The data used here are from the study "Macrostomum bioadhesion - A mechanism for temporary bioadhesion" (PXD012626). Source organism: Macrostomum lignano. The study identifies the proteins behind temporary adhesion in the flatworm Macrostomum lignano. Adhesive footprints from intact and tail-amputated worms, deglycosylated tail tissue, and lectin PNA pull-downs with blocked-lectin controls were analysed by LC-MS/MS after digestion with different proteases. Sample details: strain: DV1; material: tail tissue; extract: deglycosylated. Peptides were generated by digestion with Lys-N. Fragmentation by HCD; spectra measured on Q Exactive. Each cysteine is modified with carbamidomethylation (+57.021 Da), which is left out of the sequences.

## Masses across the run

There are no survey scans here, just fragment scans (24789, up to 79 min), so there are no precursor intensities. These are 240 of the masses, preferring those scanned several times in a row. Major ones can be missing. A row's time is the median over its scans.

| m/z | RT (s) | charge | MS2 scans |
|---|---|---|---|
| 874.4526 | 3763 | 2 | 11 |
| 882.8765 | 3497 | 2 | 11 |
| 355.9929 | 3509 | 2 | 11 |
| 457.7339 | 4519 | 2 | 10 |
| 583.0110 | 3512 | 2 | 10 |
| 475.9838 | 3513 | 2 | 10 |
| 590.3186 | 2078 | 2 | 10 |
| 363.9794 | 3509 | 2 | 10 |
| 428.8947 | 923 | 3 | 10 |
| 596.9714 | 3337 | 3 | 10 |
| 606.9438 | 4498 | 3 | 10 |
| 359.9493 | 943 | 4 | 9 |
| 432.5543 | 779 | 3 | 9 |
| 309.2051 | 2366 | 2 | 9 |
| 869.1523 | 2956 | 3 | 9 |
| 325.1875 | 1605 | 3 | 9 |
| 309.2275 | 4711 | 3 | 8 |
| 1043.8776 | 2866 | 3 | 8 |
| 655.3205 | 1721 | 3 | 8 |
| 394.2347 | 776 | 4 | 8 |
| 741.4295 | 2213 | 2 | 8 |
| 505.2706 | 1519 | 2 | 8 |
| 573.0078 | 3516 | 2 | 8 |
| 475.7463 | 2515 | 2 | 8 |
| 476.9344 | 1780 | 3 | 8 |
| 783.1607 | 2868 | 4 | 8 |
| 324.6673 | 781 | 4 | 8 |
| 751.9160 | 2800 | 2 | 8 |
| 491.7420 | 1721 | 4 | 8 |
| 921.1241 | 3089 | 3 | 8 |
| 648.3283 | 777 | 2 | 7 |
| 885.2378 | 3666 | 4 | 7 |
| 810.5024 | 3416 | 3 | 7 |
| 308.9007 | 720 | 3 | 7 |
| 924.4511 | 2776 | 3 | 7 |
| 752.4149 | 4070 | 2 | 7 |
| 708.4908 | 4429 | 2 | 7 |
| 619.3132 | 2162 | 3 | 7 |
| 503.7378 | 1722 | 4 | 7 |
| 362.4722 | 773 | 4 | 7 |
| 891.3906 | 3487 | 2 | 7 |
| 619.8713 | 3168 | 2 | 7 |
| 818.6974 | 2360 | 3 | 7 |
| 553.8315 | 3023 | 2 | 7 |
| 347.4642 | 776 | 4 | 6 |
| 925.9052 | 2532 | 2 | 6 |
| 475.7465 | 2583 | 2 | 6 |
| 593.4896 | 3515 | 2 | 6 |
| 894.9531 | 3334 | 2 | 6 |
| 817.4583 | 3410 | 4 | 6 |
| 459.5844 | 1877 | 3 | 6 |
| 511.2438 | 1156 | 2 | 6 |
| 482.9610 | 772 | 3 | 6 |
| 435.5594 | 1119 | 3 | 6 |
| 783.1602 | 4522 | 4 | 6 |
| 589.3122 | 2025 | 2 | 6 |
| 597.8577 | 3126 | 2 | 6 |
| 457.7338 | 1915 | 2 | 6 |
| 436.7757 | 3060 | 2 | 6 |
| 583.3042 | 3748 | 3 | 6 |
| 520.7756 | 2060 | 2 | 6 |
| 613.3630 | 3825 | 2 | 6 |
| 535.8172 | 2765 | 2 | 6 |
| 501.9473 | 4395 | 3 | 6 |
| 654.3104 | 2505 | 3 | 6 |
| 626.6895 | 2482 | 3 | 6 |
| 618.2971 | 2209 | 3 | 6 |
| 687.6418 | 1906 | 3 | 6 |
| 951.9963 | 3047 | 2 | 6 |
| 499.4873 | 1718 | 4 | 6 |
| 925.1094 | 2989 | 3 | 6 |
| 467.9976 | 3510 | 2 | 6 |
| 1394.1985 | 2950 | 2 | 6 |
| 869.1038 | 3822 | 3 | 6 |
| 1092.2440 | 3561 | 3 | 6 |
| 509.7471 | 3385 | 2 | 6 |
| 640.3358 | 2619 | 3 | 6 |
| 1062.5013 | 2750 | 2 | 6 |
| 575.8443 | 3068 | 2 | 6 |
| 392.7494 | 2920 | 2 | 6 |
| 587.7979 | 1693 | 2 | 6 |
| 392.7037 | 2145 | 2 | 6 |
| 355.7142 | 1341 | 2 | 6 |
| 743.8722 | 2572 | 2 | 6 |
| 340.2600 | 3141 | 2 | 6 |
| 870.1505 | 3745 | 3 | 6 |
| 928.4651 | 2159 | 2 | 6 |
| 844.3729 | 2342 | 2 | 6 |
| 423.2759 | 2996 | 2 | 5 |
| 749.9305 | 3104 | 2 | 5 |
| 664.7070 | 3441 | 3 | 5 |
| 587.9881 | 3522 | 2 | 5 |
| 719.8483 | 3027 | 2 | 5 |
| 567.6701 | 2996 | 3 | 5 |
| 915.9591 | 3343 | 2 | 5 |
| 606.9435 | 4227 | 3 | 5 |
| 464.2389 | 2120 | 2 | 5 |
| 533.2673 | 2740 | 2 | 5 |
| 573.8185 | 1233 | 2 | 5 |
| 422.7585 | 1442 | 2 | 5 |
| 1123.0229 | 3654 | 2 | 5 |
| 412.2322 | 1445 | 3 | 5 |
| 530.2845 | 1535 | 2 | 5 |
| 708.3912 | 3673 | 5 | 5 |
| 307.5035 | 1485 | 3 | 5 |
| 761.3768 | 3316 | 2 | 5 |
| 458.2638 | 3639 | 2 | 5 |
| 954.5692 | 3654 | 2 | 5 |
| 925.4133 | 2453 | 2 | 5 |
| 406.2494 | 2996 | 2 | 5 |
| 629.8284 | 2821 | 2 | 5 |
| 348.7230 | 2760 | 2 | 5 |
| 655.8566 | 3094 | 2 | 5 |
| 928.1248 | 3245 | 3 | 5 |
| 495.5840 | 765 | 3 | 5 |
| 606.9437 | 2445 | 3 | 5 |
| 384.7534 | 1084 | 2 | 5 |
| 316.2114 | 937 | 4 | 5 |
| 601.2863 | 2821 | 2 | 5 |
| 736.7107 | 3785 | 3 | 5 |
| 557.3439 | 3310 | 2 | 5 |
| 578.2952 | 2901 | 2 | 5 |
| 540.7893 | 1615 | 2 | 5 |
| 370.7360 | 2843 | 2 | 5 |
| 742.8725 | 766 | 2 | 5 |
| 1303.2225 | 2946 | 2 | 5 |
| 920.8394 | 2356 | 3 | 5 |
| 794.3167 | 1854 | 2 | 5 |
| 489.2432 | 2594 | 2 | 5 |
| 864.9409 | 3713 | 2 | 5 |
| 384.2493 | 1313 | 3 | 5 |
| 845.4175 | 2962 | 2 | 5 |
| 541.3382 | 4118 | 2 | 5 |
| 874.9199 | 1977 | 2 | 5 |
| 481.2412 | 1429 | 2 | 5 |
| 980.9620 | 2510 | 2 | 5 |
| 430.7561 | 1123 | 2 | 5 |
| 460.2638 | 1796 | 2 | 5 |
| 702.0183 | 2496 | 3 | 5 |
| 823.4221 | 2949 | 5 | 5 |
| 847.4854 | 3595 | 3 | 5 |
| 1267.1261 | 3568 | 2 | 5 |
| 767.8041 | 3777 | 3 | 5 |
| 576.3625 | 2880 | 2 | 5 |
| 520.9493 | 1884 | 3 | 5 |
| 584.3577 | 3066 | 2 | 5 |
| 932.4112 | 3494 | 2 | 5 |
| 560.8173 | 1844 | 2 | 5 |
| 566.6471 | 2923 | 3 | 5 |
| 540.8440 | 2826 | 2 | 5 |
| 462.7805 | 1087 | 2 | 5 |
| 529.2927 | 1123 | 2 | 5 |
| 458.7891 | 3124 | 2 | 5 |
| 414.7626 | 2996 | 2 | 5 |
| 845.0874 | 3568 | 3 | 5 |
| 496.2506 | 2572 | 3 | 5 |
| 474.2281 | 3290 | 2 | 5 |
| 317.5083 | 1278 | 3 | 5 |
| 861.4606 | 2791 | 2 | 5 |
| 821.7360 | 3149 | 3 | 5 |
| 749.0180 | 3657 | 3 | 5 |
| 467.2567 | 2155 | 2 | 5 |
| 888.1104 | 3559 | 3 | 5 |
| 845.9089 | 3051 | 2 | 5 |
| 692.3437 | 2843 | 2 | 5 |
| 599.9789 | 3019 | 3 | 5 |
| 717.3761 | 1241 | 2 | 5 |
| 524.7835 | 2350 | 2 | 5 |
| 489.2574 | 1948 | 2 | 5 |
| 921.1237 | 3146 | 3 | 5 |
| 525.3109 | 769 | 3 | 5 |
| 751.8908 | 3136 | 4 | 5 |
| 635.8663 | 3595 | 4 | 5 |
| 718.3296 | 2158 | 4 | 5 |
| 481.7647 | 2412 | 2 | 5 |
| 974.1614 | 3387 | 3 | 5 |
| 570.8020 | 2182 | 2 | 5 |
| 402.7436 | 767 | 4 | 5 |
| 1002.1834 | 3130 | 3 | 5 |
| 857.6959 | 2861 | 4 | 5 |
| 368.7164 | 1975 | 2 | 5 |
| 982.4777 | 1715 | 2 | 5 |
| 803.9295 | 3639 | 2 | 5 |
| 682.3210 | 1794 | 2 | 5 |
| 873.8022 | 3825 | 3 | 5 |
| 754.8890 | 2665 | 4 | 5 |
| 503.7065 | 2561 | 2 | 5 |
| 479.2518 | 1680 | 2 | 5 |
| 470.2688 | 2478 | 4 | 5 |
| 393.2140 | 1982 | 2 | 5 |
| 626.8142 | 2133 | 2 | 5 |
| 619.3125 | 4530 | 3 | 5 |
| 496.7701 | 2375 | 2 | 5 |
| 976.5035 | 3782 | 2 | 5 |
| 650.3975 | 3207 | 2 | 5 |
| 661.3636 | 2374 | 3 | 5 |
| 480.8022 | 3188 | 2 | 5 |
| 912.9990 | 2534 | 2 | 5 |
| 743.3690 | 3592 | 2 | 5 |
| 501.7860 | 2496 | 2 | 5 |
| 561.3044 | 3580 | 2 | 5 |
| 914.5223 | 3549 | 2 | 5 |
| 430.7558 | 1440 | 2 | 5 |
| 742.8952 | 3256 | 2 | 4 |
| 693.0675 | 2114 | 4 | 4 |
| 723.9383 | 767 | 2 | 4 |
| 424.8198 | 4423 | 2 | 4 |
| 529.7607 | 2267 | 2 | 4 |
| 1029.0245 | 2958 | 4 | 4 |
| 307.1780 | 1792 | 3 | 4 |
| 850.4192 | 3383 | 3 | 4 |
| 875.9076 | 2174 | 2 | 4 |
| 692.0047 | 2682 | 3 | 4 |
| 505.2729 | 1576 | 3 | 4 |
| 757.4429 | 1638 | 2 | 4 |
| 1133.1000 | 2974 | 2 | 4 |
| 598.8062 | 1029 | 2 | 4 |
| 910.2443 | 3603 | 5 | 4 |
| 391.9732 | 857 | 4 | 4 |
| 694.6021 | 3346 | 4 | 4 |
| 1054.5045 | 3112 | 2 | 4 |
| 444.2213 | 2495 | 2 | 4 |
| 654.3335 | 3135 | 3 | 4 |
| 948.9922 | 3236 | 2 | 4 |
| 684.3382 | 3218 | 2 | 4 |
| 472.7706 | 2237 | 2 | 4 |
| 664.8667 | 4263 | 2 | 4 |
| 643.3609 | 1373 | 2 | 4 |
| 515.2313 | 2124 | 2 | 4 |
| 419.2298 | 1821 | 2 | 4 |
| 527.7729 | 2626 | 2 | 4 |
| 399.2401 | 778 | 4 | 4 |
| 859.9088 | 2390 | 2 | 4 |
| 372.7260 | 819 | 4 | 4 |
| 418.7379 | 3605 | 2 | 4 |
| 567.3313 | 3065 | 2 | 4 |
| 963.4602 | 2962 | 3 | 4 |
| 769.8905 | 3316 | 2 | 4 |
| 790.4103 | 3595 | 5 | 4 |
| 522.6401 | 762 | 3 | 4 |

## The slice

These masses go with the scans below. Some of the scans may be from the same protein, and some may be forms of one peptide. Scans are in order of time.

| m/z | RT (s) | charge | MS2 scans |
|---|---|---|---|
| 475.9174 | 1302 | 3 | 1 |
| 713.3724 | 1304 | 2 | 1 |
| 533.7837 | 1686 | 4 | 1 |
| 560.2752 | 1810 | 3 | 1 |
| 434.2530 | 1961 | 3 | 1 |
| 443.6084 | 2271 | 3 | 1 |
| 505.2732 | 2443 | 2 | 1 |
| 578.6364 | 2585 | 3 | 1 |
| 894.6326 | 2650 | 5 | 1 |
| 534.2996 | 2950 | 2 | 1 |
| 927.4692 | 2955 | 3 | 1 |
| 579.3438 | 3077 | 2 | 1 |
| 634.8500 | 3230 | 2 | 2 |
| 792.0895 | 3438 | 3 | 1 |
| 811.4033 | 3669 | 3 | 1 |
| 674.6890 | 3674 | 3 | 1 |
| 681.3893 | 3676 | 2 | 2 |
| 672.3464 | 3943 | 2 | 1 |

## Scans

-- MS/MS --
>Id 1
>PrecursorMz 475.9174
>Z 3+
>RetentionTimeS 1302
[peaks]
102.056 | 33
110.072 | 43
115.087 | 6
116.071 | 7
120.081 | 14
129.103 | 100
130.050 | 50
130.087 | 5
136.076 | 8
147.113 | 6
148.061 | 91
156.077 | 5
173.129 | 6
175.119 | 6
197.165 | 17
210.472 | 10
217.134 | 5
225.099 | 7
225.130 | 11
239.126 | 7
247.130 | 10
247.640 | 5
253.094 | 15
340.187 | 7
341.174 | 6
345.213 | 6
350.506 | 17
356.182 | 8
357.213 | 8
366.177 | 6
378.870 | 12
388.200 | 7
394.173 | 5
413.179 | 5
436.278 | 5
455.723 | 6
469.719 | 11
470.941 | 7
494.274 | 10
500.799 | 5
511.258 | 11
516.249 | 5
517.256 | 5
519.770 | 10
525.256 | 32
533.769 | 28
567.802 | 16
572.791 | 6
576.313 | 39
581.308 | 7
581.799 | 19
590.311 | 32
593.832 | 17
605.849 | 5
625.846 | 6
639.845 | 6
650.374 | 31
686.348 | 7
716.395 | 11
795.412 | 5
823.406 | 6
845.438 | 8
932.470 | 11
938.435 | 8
Candidates, best first:
#1 KIDHSEARELVE: very high
Peak annotations: 102.06 = imm E, 110.07 = imm H, 130.05 = y1-H2O, 148.06 = y1, 225.10 = int HS, 239.13 = b4-NH3++, 247.13 = y2, 247.64 = b4++, 253.09 = int DH, 340.19 = b3-NH3, 357.21 = b3, 366.18 = int IDH, 494.27 = b4, 525.26 = b9-NH3++, 533.77 = b9++, 581.31 = b5, 581.80 = b10-NH3++, 590.31 = b10++, 639.85 = b11++, 716.40 = y6, 845.44 = y7, 932.47 = y8

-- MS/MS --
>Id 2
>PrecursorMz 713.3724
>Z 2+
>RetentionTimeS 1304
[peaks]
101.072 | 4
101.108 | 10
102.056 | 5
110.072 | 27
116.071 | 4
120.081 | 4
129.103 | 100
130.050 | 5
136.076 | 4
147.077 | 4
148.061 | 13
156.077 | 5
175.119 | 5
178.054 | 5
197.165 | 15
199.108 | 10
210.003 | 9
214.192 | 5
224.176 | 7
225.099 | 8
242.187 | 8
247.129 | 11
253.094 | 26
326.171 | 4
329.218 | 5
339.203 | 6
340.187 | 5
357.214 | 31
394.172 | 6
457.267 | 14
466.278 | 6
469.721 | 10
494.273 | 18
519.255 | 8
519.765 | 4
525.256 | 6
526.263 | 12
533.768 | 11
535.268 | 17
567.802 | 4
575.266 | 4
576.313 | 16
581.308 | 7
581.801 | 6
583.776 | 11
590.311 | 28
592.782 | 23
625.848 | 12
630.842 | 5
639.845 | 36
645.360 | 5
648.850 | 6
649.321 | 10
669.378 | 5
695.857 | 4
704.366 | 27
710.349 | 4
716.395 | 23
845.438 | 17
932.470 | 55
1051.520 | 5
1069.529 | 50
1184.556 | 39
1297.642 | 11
Same neutral mass as scan 1, at another charge and at about the same time. Shared peaks include scan 1's b9++, b10++, b11++, y1, y2, y6, y7 and y8.
Candidates, best first:
#1 KIDHSEARELVE: very high
Peak annotations: 101.11 = a1, 102.06 = imm E, 110.07 = imm H, 130.05 = y1-H2O, 148.06 = y1, 214.19 = a2, 224.18 = b2-H2O, 225.10 = int HS, 242.19 = b2, 247.13 = y2, 253.09 = int DH, 329.22 = a3, 339.20 = b3-H2O, 340.19 = b3-NH3, 357.21 = b3, 466.28 = a4, 494.27 = b4, 525.26 = b9-NH3++, 526.26 = y9-H2O++, 533.77 = b9++, 535.27 = y9++, 581.31 = b5, 581.80 = b10-NH3++, 583.78 = y10-H2O++, 590.31 = b10++, 592.78 = y10++, 630.84 = b11-H2O++, 639.85 = b11++, 645.36 = y5, 649.32 = y11++, 704.37 = p-H2O++, 710.35 = b6, 716.40 = y6, 845.44 = y7, 932.47 = y8, 1051.52 = y9-H2O, 1069.53 = y9, 1184.56 = y10, 1297.64 = y11

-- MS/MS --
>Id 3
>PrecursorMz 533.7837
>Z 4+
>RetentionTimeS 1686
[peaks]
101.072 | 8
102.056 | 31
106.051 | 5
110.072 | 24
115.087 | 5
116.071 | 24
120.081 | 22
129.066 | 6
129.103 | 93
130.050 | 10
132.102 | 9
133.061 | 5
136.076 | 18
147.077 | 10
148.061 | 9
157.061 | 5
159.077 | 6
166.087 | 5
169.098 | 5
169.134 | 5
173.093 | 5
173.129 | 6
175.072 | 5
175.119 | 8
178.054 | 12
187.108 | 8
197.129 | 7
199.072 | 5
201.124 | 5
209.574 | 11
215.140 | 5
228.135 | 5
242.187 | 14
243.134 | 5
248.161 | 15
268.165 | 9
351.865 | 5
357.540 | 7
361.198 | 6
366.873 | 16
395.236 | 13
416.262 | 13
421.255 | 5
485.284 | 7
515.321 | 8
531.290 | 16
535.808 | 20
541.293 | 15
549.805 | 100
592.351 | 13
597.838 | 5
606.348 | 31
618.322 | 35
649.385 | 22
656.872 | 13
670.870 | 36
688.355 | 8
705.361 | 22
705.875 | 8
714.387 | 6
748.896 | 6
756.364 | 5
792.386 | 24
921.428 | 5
Candidates, best first:
#1 KREASLRQEIESSSDRQL: very high
Peak annotations: 101.07 = imm Q, 102.06 = imm E, 132.10 = y1, 147.08 = int SS-CO, 157.06 = int SS-H2O, 159.08 = int AS, 173.13 = int SL-CO, 175.07 = int SS, 201.12 = int SL, 243.13 = y2-NH3, 366.87 = b9+++, 416.26 = y3, 421.26 = b7++, 485.28 = b4, 531.29 = y4, 541.29 = b9-NH3++, 549.81 = b9++, 597.84 = b10-NH3++, 606.35 = b10++, 618.32 = y5, 670.87 = b11++, 705.36 = y6, 705.88 = b12-NH3++, 714.39 = b12++, 748.90 = b13-H2O++, 792.39 = y7, 921.43 = y8

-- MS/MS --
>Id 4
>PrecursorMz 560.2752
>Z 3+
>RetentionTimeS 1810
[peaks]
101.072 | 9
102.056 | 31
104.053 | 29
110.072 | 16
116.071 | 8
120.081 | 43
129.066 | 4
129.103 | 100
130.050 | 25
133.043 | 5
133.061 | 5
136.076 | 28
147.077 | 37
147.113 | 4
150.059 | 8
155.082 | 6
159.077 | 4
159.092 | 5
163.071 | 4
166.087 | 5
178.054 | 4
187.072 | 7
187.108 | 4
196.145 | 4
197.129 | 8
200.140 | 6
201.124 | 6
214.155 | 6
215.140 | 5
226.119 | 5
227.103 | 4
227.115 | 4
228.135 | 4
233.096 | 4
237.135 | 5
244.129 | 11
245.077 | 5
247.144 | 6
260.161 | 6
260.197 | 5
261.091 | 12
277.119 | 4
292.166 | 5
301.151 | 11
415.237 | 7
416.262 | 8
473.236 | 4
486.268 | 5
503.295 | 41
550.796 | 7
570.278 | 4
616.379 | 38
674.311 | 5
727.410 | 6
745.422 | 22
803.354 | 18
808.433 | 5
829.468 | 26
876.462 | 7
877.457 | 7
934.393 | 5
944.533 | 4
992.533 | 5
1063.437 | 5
Candidates, best first:
#1 KTQDGSGEMELSRLQ: very high
Peak annotations: 101.07 = imm Q, 102.06 = imm E, 104.05 = imm M, 129.07 = y1-H2O, 130.05 = y1-NH3, 147.08 = y1, 260.16 = y2, 416.26 = y3, 473.24 = b4, 486.27 = y4-NH3, 503.30 = y4, 616.38 = y5, 674.31 = b7, 727.41 = y6-H2O, 745.42 = y6, 803.35 = b8, 876.46 = y7, 934.39 = b9, 1063.44 = b10

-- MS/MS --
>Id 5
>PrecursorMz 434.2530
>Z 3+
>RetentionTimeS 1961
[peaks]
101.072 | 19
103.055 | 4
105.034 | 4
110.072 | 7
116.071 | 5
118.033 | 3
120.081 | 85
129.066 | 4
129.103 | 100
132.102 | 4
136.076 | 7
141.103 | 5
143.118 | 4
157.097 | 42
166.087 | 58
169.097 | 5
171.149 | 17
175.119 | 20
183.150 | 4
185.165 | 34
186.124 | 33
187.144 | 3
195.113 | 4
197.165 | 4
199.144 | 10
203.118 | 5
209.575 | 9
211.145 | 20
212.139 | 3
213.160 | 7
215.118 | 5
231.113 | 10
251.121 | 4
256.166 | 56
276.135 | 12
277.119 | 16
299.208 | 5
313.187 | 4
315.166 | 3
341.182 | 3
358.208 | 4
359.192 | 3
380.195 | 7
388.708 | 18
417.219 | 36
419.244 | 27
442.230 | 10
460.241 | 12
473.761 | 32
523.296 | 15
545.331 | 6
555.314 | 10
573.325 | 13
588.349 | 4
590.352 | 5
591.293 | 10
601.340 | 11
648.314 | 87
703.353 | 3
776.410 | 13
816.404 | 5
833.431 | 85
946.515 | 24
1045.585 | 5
Candidates, best first:
#1 VGVVIGKGGDMLR: very high
Peak annotations: 129.10 = a2, 157.10 = b2, 171.15 = int VV-CO, 175.12 = y1, 185.17 = int VI-CO, 186.12 = int GK, 199.14 = int VV, 213.16 = int VI, 256.17 = b3, 299.21 = int IGK, 380.20 = y7-NH3++, 388.71 = y7++, 417.22 = y8++, 419.24 = y3, 473.76 = y9++, 523.30 = y10++, 591.29 = y5, 601.34 = y12++, 648.31 = y6, 776.41 = y7, 816.40 = y8-NH3, 833.43 = y8, 946.52 = y9, 1045.59 = y10

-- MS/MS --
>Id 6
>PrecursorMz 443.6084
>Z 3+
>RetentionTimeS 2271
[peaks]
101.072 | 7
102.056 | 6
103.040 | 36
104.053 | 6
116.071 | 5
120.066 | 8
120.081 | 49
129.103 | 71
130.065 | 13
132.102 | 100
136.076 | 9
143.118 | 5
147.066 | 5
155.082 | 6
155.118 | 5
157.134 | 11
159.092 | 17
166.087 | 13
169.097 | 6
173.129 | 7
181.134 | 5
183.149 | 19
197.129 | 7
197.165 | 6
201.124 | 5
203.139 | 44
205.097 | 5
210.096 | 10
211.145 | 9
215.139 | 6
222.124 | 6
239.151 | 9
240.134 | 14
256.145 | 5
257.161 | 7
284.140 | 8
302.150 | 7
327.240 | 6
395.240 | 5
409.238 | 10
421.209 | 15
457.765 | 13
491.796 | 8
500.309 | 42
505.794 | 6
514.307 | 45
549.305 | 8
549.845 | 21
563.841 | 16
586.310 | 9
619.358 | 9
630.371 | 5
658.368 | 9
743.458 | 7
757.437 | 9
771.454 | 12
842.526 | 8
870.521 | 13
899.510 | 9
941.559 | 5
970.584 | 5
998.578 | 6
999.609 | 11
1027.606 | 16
Candidates, best first:
#1 KQIGYRAPLVAL: very high
Peak annotations: 101.07 = imm Q, 132.10 = y1, 136.08 = imm Y, 203.14 = y2, 239.15 = b2-H2O, 240.13 = b2-NH3, 257.16 = b2, 409.24 = b7++, 457.77 = b8++, 505.79 = b9-NH3++, 514.31 = b9++, 563.84 = b10++, 999.61 = a9, 1027.61 = b9

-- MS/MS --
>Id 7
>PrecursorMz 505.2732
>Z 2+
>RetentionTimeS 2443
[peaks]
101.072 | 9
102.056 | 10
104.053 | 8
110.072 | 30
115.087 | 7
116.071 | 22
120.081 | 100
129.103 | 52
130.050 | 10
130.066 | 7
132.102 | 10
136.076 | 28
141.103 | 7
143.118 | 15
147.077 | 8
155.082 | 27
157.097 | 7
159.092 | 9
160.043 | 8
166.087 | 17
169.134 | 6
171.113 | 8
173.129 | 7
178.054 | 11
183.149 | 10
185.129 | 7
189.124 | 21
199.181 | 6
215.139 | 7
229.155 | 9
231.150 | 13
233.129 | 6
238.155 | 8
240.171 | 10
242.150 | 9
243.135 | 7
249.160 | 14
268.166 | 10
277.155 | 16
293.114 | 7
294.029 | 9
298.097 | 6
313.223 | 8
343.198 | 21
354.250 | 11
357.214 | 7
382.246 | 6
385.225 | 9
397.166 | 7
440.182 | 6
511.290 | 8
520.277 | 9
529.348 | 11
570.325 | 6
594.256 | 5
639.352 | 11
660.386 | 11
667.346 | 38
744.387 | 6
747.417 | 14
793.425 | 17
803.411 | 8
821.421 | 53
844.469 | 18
Candidates, best first:
#1 KVEYFPGIG: very high
Peak annotations: 102.06 = imm E, 120.08 = imm F, 136.08 = imm Y, 171.11 = y2-H2O, 189.12 = y2, 268.17 = int PGI, 343.20 = y4, 357.21 = b3, 440.18 = int EYF, 520.28 = b4, 639.35 = a5, 667.35 = b5, 793.43 = a7, 803.41 = b7-H2O, 821.42 = b7

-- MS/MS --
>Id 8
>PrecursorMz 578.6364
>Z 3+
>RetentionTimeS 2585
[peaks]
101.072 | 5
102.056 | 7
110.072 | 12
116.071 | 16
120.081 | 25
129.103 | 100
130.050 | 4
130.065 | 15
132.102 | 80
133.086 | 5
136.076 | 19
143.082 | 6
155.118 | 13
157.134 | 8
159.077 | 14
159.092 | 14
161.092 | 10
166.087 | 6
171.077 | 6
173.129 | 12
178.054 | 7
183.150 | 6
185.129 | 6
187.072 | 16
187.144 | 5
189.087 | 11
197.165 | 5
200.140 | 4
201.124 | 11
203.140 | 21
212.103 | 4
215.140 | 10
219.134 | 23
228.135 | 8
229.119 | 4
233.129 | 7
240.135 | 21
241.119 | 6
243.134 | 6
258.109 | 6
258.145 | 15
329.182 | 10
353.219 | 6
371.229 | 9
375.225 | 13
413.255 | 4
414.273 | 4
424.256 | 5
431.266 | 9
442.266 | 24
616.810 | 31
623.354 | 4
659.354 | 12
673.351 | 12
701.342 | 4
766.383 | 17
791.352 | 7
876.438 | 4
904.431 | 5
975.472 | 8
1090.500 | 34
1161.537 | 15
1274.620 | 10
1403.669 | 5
Candidates, best first:
#1 KELAPYERMNIADAL: very high
Peak annotations: 102.06 = imm E, 132.10 = y1, 136.08 = imm Y, 185.13 = y2-H2O, 203.14 = y2, 240.14 = b2-H2O, 241.12 = b2-NH3, 258.11 = int ADA, 258.15 = b2, 353.22 = b3-H2O, 371.23 = b3, 414.27 = a4, 424.26 = b4-H2O, 442.27 = b4, 616.81 = b10++, 673.35 = b11++, 766.38 = b13++, 791.35 = int PYERMN, 1274.62 = y11-H2O

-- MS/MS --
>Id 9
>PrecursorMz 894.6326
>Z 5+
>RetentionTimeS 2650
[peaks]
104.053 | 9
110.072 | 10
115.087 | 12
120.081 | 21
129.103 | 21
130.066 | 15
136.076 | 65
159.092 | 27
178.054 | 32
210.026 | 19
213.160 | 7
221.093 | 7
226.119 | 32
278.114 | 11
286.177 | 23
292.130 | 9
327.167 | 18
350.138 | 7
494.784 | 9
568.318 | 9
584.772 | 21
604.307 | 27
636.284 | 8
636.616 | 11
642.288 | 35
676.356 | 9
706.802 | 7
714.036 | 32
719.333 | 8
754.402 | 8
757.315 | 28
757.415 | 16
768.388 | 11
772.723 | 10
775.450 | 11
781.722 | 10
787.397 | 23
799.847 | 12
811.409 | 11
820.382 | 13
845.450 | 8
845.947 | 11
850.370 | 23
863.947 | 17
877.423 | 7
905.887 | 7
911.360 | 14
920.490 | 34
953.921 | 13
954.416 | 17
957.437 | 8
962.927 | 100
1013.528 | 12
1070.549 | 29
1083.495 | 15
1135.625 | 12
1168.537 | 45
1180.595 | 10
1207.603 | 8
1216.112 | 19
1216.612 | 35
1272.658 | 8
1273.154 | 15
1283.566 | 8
Candidates, best first:
#1 KLRYVDNVFPHHGYIWNYGALPQTWEDPNHTDERTQA picked at isotope +1: very high
Peak annotations: 110.07 = imm H, 120.08 = imm F, 136.08 = imm Y, 159.09 = imm W, 221.09 = int GY, 226.12 = int PQ, 278.11 = int NY, 292.13 = int YGA, 327.17 = int PQT, 494.78 = b8++, 568.32 = b9++, 584.77 = y10++, 604.31 = y5, 642.29 = y11++, 706.80 = y12++, 714.04 = b17+++, 719.33 = y6, 757.32 = int PQTWED, 768.39 = b18+++, 775.45 = b6, 787.40 = b19+++, 799.85 = y13++, 820.38 = y7, 850.37 = y14++, 863.95 = b14++, 905.89 = y15-NH3++, 920.49 = b15++, 953.92 = y16-H2O++, 954.42 = y16-NH3++, 957.44 = y8, 962.93 = y16++, 1013.53 = b16++, 1070.55 = b17++, 1083.50 = y19++, 1135.63 = b9, 1168.54 = y10, 1180.60 = b19++, 1207.60 = b20-NH3++, 1216.11 = b20++, 1216.61 = b20++ isotope, 1272.66 = b21++, 1273.15 = b21++ isotope, 1283.57 = y11

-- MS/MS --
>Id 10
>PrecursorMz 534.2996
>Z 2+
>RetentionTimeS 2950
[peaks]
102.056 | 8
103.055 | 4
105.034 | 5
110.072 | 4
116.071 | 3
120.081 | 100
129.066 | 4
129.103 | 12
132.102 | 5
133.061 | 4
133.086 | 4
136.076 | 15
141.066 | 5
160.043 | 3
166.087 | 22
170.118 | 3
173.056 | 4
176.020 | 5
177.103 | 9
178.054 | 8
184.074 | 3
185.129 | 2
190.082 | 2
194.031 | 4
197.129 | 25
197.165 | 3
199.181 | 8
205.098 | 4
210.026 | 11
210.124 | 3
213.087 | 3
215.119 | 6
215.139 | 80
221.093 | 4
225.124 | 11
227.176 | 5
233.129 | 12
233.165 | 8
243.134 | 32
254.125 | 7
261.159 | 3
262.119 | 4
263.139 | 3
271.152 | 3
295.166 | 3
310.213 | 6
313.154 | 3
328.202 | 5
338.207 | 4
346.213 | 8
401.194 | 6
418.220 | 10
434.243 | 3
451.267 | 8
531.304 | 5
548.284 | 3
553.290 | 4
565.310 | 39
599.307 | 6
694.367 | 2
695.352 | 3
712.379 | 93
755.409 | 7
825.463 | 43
Candidates, best first:
#1 ELIFNRYL: high
Peak annotations: 102.06 = a1, 120.08 = imm F, 132.10 = y1, 136.08 = imm Y, 199.18 = int LI-CO, 215.14 = a2, 225.12 = b2-H2O, 227.18 = int LI, 233.17 = int IF-CO, 243.13 = b2, 261.16 = int IF, 262.12 = int FN, 271.15 = int NR, 295.17 = y2, 338.21 = b3-H2O, 418.22 = int FNR, 434.24 = y3-NH3, 451.27 = y3, 531.30 = int IFNR, 548.28 = y4-NH3, 565.31 = y4, 695.35 = y5-NH3, 712.38 = y5, 825.46 = y6

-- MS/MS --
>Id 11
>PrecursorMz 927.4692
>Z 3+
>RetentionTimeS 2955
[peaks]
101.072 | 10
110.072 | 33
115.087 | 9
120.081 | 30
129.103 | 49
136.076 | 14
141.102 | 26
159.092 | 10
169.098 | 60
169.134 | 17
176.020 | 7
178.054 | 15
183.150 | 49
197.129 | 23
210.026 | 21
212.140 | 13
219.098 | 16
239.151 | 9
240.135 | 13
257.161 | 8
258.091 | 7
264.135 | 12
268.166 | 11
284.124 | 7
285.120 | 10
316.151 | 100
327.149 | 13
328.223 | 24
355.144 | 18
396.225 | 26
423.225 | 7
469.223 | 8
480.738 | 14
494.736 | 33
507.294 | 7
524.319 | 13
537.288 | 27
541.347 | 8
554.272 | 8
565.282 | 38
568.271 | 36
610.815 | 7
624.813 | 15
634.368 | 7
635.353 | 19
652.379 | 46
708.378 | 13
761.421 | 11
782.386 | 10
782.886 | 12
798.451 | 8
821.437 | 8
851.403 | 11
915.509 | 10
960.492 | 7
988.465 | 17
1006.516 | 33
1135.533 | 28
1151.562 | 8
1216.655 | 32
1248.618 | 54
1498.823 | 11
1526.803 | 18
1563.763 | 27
Candidates, best first:
#1 KQPAVQPPCPIPPEVN[Deamidated]QWHFIPAE: low
#2 KQPAVQPPCPIPPEVNQWHFIPAE picked at isotope +1: very low
#3 KQPAVQPPCPIPPEVNQ[Deamidated]WHFIPAE: very low
Either deamidation, or the instrument picked a heavier isotope.
Peak annotations (first sequence): 101.07 = imm Q, 110.07 = imm H, 120.08 = imm F, 159.09 = imm W, 169.10 = b3-NH3++, 219.10 = y2, 239.15 = b2-H2O, 240.14 = b2-NH3, 257.16 = b2, 268.17 = int PAV, 316.15 = y3, 355.14 = int PPC, 396.23 = int QPAV, 423.23 = int PPEV, 507.29 = b5-NH3, 524.32 = b5, 565.28 = int PPCPI, 634.37 = b6-H2O, 635.35 = b6-NH3, 652.38 = b6, 1006.52 = b9, 1216.66 = b11

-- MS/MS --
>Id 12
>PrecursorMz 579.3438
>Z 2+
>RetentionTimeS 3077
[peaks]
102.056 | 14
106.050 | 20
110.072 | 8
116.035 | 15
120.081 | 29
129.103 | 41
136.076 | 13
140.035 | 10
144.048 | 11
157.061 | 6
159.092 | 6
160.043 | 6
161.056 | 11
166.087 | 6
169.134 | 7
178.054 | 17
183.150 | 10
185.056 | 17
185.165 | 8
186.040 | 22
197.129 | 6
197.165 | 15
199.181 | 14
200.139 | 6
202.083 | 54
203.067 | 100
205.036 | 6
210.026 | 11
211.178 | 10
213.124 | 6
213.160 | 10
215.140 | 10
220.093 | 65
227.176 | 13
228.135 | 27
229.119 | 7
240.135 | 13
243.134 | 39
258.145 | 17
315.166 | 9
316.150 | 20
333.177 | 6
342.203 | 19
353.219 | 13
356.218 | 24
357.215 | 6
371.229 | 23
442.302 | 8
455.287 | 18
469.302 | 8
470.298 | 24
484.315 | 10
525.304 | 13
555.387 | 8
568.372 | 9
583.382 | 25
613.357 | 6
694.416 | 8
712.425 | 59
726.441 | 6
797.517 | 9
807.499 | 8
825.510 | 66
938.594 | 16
Candidates, best first:
#1 KELVLELLNS: very high
Peak annotations: 102.06 = imm E, 106.05 = y1, 185.17 = int LV-CO, 199.18 = int LL-CO, 200.14 = int LN-CO, 202.08 = y2-H2O, 203.07 = y2-NH3, 213.16 = int LV, 215.14 = int EL-CO, 220.09 = y2, 227.18 = int LL, 228.14 = int LN, 240.14 = b2-H2O, 243.13 = int EL, 258.15 = b2, 315.17 = y3-H2O, 316.15 = y3-NH3, 333.18 = y3, 342.20 = int ELV, 353.22 = b3-H2O, 356.22 = int LEL, 371.23 = b3, 442.30 = a4, 455.29 = int ELVL, 469.30 = int LELL, 470.30 = b4, 555.39 = a5, 583.38 = b5, 694.42 = b6-H2O, 712.43 = b6, 797.52 = a7, 807.50 = b7-H2O, 825.51 = b7, 938.59 = b8

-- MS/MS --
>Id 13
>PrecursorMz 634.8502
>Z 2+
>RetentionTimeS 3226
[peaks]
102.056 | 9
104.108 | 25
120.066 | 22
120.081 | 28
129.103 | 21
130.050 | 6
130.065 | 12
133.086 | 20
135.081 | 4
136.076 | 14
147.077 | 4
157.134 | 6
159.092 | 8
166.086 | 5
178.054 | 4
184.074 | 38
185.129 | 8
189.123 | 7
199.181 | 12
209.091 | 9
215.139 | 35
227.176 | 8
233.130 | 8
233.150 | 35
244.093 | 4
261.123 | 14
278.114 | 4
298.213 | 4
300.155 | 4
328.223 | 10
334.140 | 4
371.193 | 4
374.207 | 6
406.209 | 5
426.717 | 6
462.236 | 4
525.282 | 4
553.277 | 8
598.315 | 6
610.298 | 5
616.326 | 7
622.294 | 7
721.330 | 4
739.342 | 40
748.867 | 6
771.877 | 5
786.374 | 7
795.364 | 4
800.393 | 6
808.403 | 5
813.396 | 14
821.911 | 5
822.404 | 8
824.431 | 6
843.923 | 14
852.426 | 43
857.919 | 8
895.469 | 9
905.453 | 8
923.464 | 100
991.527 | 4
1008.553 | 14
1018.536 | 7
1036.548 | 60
Candidates, best first:
#1 KGGYFGELALLT: very high
Peak annotations: 102.06 = y1-H2O, 120.07 = y1, 120.08 = imm F, 136.08 = imm Y, 157.13 = int LA-CO, 185.13 = int LA, 199.18 = int LL-CO, 215.14 = y2-H2O, 227.18 = int LL, 233.15 = y2, 278.11 = int GGY, 298.21 = int LAL, 300.16 = int GEL, 328.22 = y3-H2O, 334.14 = int FGE, 371.19 = int GELA, 406.21 = b4, 426.72 = b8++, 462.24 = b9++, 525.28 = a5, 553.28 = b5, 610.30 = b6, 721.33 = b7-H2O, 739.34 = b7, 824.43 = a8, 852.43 = b8, 895.47 = a9, 905.45 = b9-H2O, 923.46 = b9, 1008.55 = a10, 1018.54 = b10-H2O, 1036.55 = b10

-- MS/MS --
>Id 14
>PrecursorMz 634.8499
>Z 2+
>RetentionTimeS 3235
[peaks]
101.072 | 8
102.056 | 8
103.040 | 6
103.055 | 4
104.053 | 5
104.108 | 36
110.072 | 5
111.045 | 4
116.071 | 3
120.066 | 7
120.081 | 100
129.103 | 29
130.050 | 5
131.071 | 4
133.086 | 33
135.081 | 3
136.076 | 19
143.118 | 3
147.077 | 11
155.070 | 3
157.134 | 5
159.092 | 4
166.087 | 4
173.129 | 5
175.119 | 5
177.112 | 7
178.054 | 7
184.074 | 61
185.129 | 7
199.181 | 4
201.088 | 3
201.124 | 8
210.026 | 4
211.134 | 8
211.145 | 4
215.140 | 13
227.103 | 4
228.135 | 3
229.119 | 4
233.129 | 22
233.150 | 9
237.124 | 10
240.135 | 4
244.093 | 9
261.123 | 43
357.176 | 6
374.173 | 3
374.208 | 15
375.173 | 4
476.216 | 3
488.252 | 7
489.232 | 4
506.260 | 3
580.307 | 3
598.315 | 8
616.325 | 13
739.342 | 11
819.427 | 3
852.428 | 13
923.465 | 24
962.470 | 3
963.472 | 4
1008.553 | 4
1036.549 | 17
The same precursor as scan 13 and at about the same time. Recurring here: scan 13's b7, b8, b9, b10, y1 and y2.
Candidates, best first:
#1 KGGYFGELALLT: high
Peak annotations: 102.06 = y1-H2O, 120.07 = y1, 120.08 = imm F, 136.08 = imm Y, 215.14 = y2-H2O, 233.15 = y2, 739.34 = b7, 852.43 = b8, 923.47 = b9, 1008.55 = a10, 1036.55 = b10

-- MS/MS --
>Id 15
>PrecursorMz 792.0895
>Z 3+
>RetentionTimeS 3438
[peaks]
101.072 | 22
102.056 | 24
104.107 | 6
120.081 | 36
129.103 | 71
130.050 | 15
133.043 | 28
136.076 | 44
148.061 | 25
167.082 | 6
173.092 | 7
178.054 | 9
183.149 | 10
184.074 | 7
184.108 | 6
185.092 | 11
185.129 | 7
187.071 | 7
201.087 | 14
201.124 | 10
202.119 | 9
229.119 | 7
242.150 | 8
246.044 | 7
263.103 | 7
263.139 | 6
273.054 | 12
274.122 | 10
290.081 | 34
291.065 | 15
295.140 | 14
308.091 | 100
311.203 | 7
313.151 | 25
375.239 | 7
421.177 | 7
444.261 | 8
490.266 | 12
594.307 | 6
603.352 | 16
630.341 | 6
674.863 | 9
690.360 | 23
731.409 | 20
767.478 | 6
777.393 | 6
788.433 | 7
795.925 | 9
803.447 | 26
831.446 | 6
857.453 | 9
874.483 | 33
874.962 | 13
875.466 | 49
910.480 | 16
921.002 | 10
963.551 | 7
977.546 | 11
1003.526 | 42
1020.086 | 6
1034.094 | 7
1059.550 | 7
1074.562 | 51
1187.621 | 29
Candidates, best first:
#1 KVFDIQGSPSQIAEAIRLICE: very high
Peak annotations: 101.07 = imm Q, 102.06 = imm E, 120.08 = imm F, 130.05 = y1-H2O, 133.04 = imm C(cam), 148.06 = y1, 167.08 = int SP-H2O, 173.09 = int AE-CO, 185.09 = int SP, 185.13 = int IA, 201.09 = int AE, 201.12 = int DI-CO, 229.12 = int DI, 242.15 = int IQ, 263.10 = int FD, 274.12 = int IC, 290.08 = y2-H2O, 295.14 = int PSQ-H2O, 308.09 = y2, 313.15 = int PSQ, 375.24 = b3, 421.18 = y3, 490.27 = b4, 594.31 = b11++, 603.35 = b5, 690.36 = y5, 731.41 = b6, 788.43 = b7, 803.45 = y6, 857.45 = b8-H2O, 874.48 = y7, 875.47 = b8, 921.00 = b17++, 977.55 = b18++, 1003.53 = y8, 1034.09 = b19++, 1059.55 = b10, 1074.56 = y9, 1187.62 = p++

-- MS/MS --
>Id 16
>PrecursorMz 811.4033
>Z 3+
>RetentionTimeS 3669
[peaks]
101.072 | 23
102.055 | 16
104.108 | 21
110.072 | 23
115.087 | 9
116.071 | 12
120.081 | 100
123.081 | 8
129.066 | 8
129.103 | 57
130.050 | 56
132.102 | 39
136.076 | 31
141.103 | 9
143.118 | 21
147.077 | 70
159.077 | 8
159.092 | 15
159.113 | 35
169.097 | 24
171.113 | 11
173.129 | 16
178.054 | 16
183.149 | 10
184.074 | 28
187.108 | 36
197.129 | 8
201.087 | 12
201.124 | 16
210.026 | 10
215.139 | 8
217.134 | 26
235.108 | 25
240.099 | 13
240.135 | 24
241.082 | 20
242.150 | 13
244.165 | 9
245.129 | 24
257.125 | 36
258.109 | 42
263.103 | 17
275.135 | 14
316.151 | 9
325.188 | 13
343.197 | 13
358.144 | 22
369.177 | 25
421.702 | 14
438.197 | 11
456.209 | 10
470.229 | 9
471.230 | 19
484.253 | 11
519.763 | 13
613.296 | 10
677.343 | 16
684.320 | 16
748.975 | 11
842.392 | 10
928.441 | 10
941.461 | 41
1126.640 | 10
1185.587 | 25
Candidates, best first:
#1 KWHNEFVPFPAAESIDFDGIL: high
Peak annotations: 102.06 = imm E, 110.07 = imm H, 120.08 = imm F, 132.10 = y1, 159.09 = imm W, 240.14 = int PAA, 275.14 = b4-NH3++, 316.15 = int SID, 369.18 = int PAAE, 421.70 = b6++, 456.21 = int PAAES, 484.25 = int PFPAA, 519.76 = b8++, 613.30 = int PFPAAE, 677.34 = b11++, 842.39 = b6, 941.46 = b7, 1185.59 = b9

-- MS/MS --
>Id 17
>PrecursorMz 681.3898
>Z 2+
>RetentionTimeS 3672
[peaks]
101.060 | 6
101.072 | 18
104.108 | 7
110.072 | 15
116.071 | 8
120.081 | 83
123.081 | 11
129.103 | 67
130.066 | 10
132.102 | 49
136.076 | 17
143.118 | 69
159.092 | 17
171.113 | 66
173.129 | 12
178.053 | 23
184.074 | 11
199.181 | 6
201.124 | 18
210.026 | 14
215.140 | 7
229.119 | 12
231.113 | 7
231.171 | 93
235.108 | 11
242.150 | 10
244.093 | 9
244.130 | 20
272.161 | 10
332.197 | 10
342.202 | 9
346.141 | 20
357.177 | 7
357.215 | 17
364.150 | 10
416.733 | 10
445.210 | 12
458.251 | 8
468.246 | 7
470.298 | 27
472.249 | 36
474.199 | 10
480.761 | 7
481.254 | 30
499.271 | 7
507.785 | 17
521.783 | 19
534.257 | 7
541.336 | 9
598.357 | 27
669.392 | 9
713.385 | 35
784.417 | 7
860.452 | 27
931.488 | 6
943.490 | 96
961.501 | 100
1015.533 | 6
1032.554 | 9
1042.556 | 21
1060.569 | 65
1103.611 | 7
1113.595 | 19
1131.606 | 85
Candidates, best first:
#1 KDLLQDFTVAVL: very high
Peak annotations: 101.07 = imm Q, 120.08 = imm F, 132.10 = y1, 143.12 = int VA-CO, 171.11 = int VA, 173.13 = int TV-CO, 201.12 = int TV, 229.12 = int DL, 231.17 = y2, 242.15 = int LQ, 244.09 = int QD, 244.13 = b2, 272.16 = int TVA, 342.20 = int DLL, 346.14 = int DFT-H2O, 357.18 = int LQD, 357.22 = b3, 364.15 = int DFT, 470.30 = b4, 472.25 = b8-H2O++, 481.25 = b8++, 521.78 = b9-H2O++, 598.36 = b5, 713.39 = b6, 860.45 = b7, 943.49 = b8-H2O, 961.50 = b8, 1042.56 = b9-H2O, 1060.57 = b9, 1103.61 = a10, 1113.60 = b10-H2O, 1131.61 = b10

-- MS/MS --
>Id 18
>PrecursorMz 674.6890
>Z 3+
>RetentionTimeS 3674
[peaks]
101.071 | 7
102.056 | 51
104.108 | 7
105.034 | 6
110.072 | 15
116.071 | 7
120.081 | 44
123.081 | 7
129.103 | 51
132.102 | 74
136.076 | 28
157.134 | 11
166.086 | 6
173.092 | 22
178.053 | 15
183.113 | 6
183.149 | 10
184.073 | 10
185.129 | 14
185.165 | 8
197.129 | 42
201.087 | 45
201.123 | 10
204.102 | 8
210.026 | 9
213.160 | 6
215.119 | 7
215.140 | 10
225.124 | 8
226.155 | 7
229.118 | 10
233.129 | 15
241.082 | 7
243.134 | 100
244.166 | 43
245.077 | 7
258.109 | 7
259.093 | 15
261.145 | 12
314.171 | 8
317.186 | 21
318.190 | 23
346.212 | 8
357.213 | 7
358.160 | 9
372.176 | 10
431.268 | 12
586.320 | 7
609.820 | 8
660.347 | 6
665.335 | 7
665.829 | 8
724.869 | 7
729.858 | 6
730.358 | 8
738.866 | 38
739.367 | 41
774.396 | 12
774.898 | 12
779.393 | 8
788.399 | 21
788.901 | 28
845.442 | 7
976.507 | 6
Candidates, best first:
#1 KVEQTKFDELEEVLAEL picked at isotope +2: very high
Peak annotations: 101.07 = imm Q, 102.06 = imm E, 120.08 = imm F, 132.10 = y1, 243.13 = y2-H2O, 261.15 = y2, 314.17 = y3-H2O, 357.21 = b3, 358.16 = int DEL, 372.18 = int ELE, 586.32 = b5, 609.82 = b10++, 665.34 = b11-H2O++, 665.83 = b11-NH3++, 729.86 = b12-H2O++, 730.36 = b12-NH3++, 738.87 = b12++, 739.37 = b12++ isotope, 779.39 = b13-H2O++, 788.40 = b13++, 788.90 = b13++ isotope, 976.51 = b8

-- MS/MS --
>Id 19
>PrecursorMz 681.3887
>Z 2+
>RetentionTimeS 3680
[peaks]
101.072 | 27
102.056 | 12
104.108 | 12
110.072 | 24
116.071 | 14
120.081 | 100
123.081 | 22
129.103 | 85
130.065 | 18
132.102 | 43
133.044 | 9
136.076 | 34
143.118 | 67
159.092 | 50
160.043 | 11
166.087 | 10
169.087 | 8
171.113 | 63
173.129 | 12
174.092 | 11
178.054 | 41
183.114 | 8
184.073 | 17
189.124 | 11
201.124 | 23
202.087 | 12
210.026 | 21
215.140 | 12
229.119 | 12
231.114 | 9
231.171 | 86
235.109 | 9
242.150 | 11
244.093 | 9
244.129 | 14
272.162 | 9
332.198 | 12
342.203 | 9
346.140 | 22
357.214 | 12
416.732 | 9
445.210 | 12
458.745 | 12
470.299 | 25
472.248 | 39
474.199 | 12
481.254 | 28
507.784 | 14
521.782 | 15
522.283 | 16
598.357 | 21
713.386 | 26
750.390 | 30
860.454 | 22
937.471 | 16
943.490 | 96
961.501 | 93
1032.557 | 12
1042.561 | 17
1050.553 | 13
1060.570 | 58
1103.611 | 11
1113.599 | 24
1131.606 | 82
Same precursor as scan 17 and at about the same time. Recurring here: that scan's b6, b7, b8, b8++, b9, b10, y1 and y2.
Candidates, best first:
#1 KDLLQDFTVAVL: very high
Peak annotations: 101.07 = imm Q, 120.08 = imm F, 132.10 = y1, 143.12 = int VA-CO, 171.11 = int VA, 173.13 = int TV-CO, 183.11 = int TV-H2O, 201.12 = int TV, 229.12 = int DL, 231.17 = y2, 242.15 = int LQ, 244.09 = int QD, 244.13 = b2, 272.16 = int TVA, 342.20 = int DLL, 357.21 = b3, 470.30 = b4, 472.25 = b8-H2O++, 481.25 = b8++, 521.78 = b9-H2O++, 522.28 = b9-H2O++ isotope, 598.36 = b5, 713.39 = b6, 860.45 = b7, 943.49 = b8-H2O, 961.50 = b8, 1042.56 = b9-H2O, 1060.57 = b9, 1103.61 = a10, 1113.60 = b10-H2O, 1131.61 = b10

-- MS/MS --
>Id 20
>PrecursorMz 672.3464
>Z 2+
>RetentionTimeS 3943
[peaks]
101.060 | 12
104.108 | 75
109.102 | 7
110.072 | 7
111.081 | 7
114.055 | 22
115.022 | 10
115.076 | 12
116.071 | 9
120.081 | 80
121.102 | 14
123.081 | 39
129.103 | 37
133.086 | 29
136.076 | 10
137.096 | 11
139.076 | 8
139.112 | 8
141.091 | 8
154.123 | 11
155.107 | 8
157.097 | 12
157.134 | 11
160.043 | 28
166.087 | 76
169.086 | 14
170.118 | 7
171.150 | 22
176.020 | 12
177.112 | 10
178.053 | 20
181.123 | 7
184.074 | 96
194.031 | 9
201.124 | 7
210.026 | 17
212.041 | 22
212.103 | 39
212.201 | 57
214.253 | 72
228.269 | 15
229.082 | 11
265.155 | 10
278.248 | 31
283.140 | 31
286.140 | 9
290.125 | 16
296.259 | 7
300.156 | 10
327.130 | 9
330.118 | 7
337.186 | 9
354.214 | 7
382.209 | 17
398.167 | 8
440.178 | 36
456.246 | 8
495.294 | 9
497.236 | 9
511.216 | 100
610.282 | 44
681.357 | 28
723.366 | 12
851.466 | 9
Candidates, best first:
#1 [Acetyl]-ADPNAVLADIGVF: very high
Peak annotations: 114.06 = b1, 120.08 = imm F, 166.09 = y1, 229.08 = b2, 265.16 = y2, 283.14 = int PNA, 286.14 = int DIG, 300.16 = int LAD, 327.13 = int DPN, 382.21 = int PNAV, 398.17 = int DPNA, 440.18 = b4, 495.29 = int PNAVL, 511.22 = b5, 610.28 = b6, 723.37 = b7

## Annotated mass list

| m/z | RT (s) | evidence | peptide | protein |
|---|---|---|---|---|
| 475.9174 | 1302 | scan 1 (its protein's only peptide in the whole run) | KIDHSEARELVE | Inorganic pyrophosphatase (A0A267EIP8) (rests on one peptide) |
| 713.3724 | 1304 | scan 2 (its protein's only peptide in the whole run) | KIDHSEARELVE | Inorganic pyrophosphatase (A0A267EIP8) (rests on one peptide) |
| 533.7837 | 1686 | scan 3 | KREASLRQEIESSSDRQL | Uncharacterized protein (A0A267FZZ2) |
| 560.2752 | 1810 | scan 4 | KTQDGSGEMELSRLQ | cAMP-dependent protein kinase type II regulatory subunit (A0A267DR91) |
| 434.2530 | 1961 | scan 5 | VGVVIGKGGDMLR | KH domain-containing protein (A0A1I8I9T4) |
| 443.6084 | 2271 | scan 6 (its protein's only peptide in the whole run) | KQIGYRAPLVAL | RNase H domain-containing protein (A0A1I8GJK7) (rests on one peptide) |
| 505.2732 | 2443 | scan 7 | KVEYFPGIG | Xylose isomerase (A0A267GIP4) |
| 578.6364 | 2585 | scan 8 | KELAPYERMNIADAL | cAMP-dependent protein kinase type II regulatory subunit (A0A267DR91) |
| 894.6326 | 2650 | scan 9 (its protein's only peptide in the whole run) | KLRYVDNVFPHHGYIWNYGALPQTWEDPNHTDERTQA picked at isotope +1 | Inorganic pyrophosphatase (A0A267EIP8) (rests on one peptide) |
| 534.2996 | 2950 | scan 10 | ELIFNRYL | Xylose isomerase (A0A267GIP4) |
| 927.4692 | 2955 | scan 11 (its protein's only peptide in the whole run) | KQPAVQPPCPIPPEVN[Deamidated]QWHFIPAE (uncertain) | Inorganic pyrophosphatase (A0A267EIP8) (rests on one peptide) |
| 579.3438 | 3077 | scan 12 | KELVLELLNS | a variant or close relative of KH domain-containing protein (A0A1I8I9T4) |
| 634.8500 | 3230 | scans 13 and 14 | KGGYFGELALLT | cAMP-dependent protein kinase type II regulatory subunit (A0A267DR91) |
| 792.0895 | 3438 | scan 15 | KVFDIQGSPSQIAEAIRLICE | KH domain-containing protein (A0A1I8I9T4) |
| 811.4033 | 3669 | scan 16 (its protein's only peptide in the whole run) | KWHNEFVPFPAAESIDFDGIL | Angiotensin-converting enzyme (A0A1I8J3E4) (rests on one peptide) |
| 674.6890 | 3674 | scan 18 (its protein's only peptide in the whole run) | KVEQTKFDELEEVLAEL picked at isotope +2 | ULP_PROTEASE domain-containing protein (A0A1I8GYQ2) (rests on one peptide) |
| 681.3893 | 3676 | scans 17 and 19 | KDLLQDFTVAVL | cAMP-dependent protein kinase type II regulatory subunit (A0A267DR91) |
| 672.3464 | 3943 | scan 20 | [Acetyl]-ADPNAVLADIGVF | Uncharacterized protein (A0A267FZZ2) |

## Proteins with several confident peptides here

- Scans 1, 2, 9 and 11: 3 peptides of Inorganic pyrophosphatase (BOX15_Mlig002535g1, A0A267EIP8). These scans cover residues 78-114 and 254-289 of its 289 residues.
- Scans 3 and 20: 2 peptides of Uncharacterized protein (BOX15_Mlig033731g3, A0A267FZZ2). These scans cover residues 2-14 and 40-57 of its 88 residues.
- Scans 4, 8, 13, 14, 17 and 19: 4 peptides of cAMP-dependent protein kinase type II regulatory subunit (BOX15_Mlig011871g1, A0A267DR91). These scans cover residues 14-25, 250-264 and 298-324 of its 386 residues.
- Scans 5, 12 and 15: 3 peptides of KH domain-containing protein (A0A1I8I9T4) or of its close relatives.
- Scans 7 and 10: 2 peptides of Xylose isomerase (BOX15_Mlig003580g1, A0A267GIP4). These scans cover residues 4-12 and 434-441 of its 441 residues.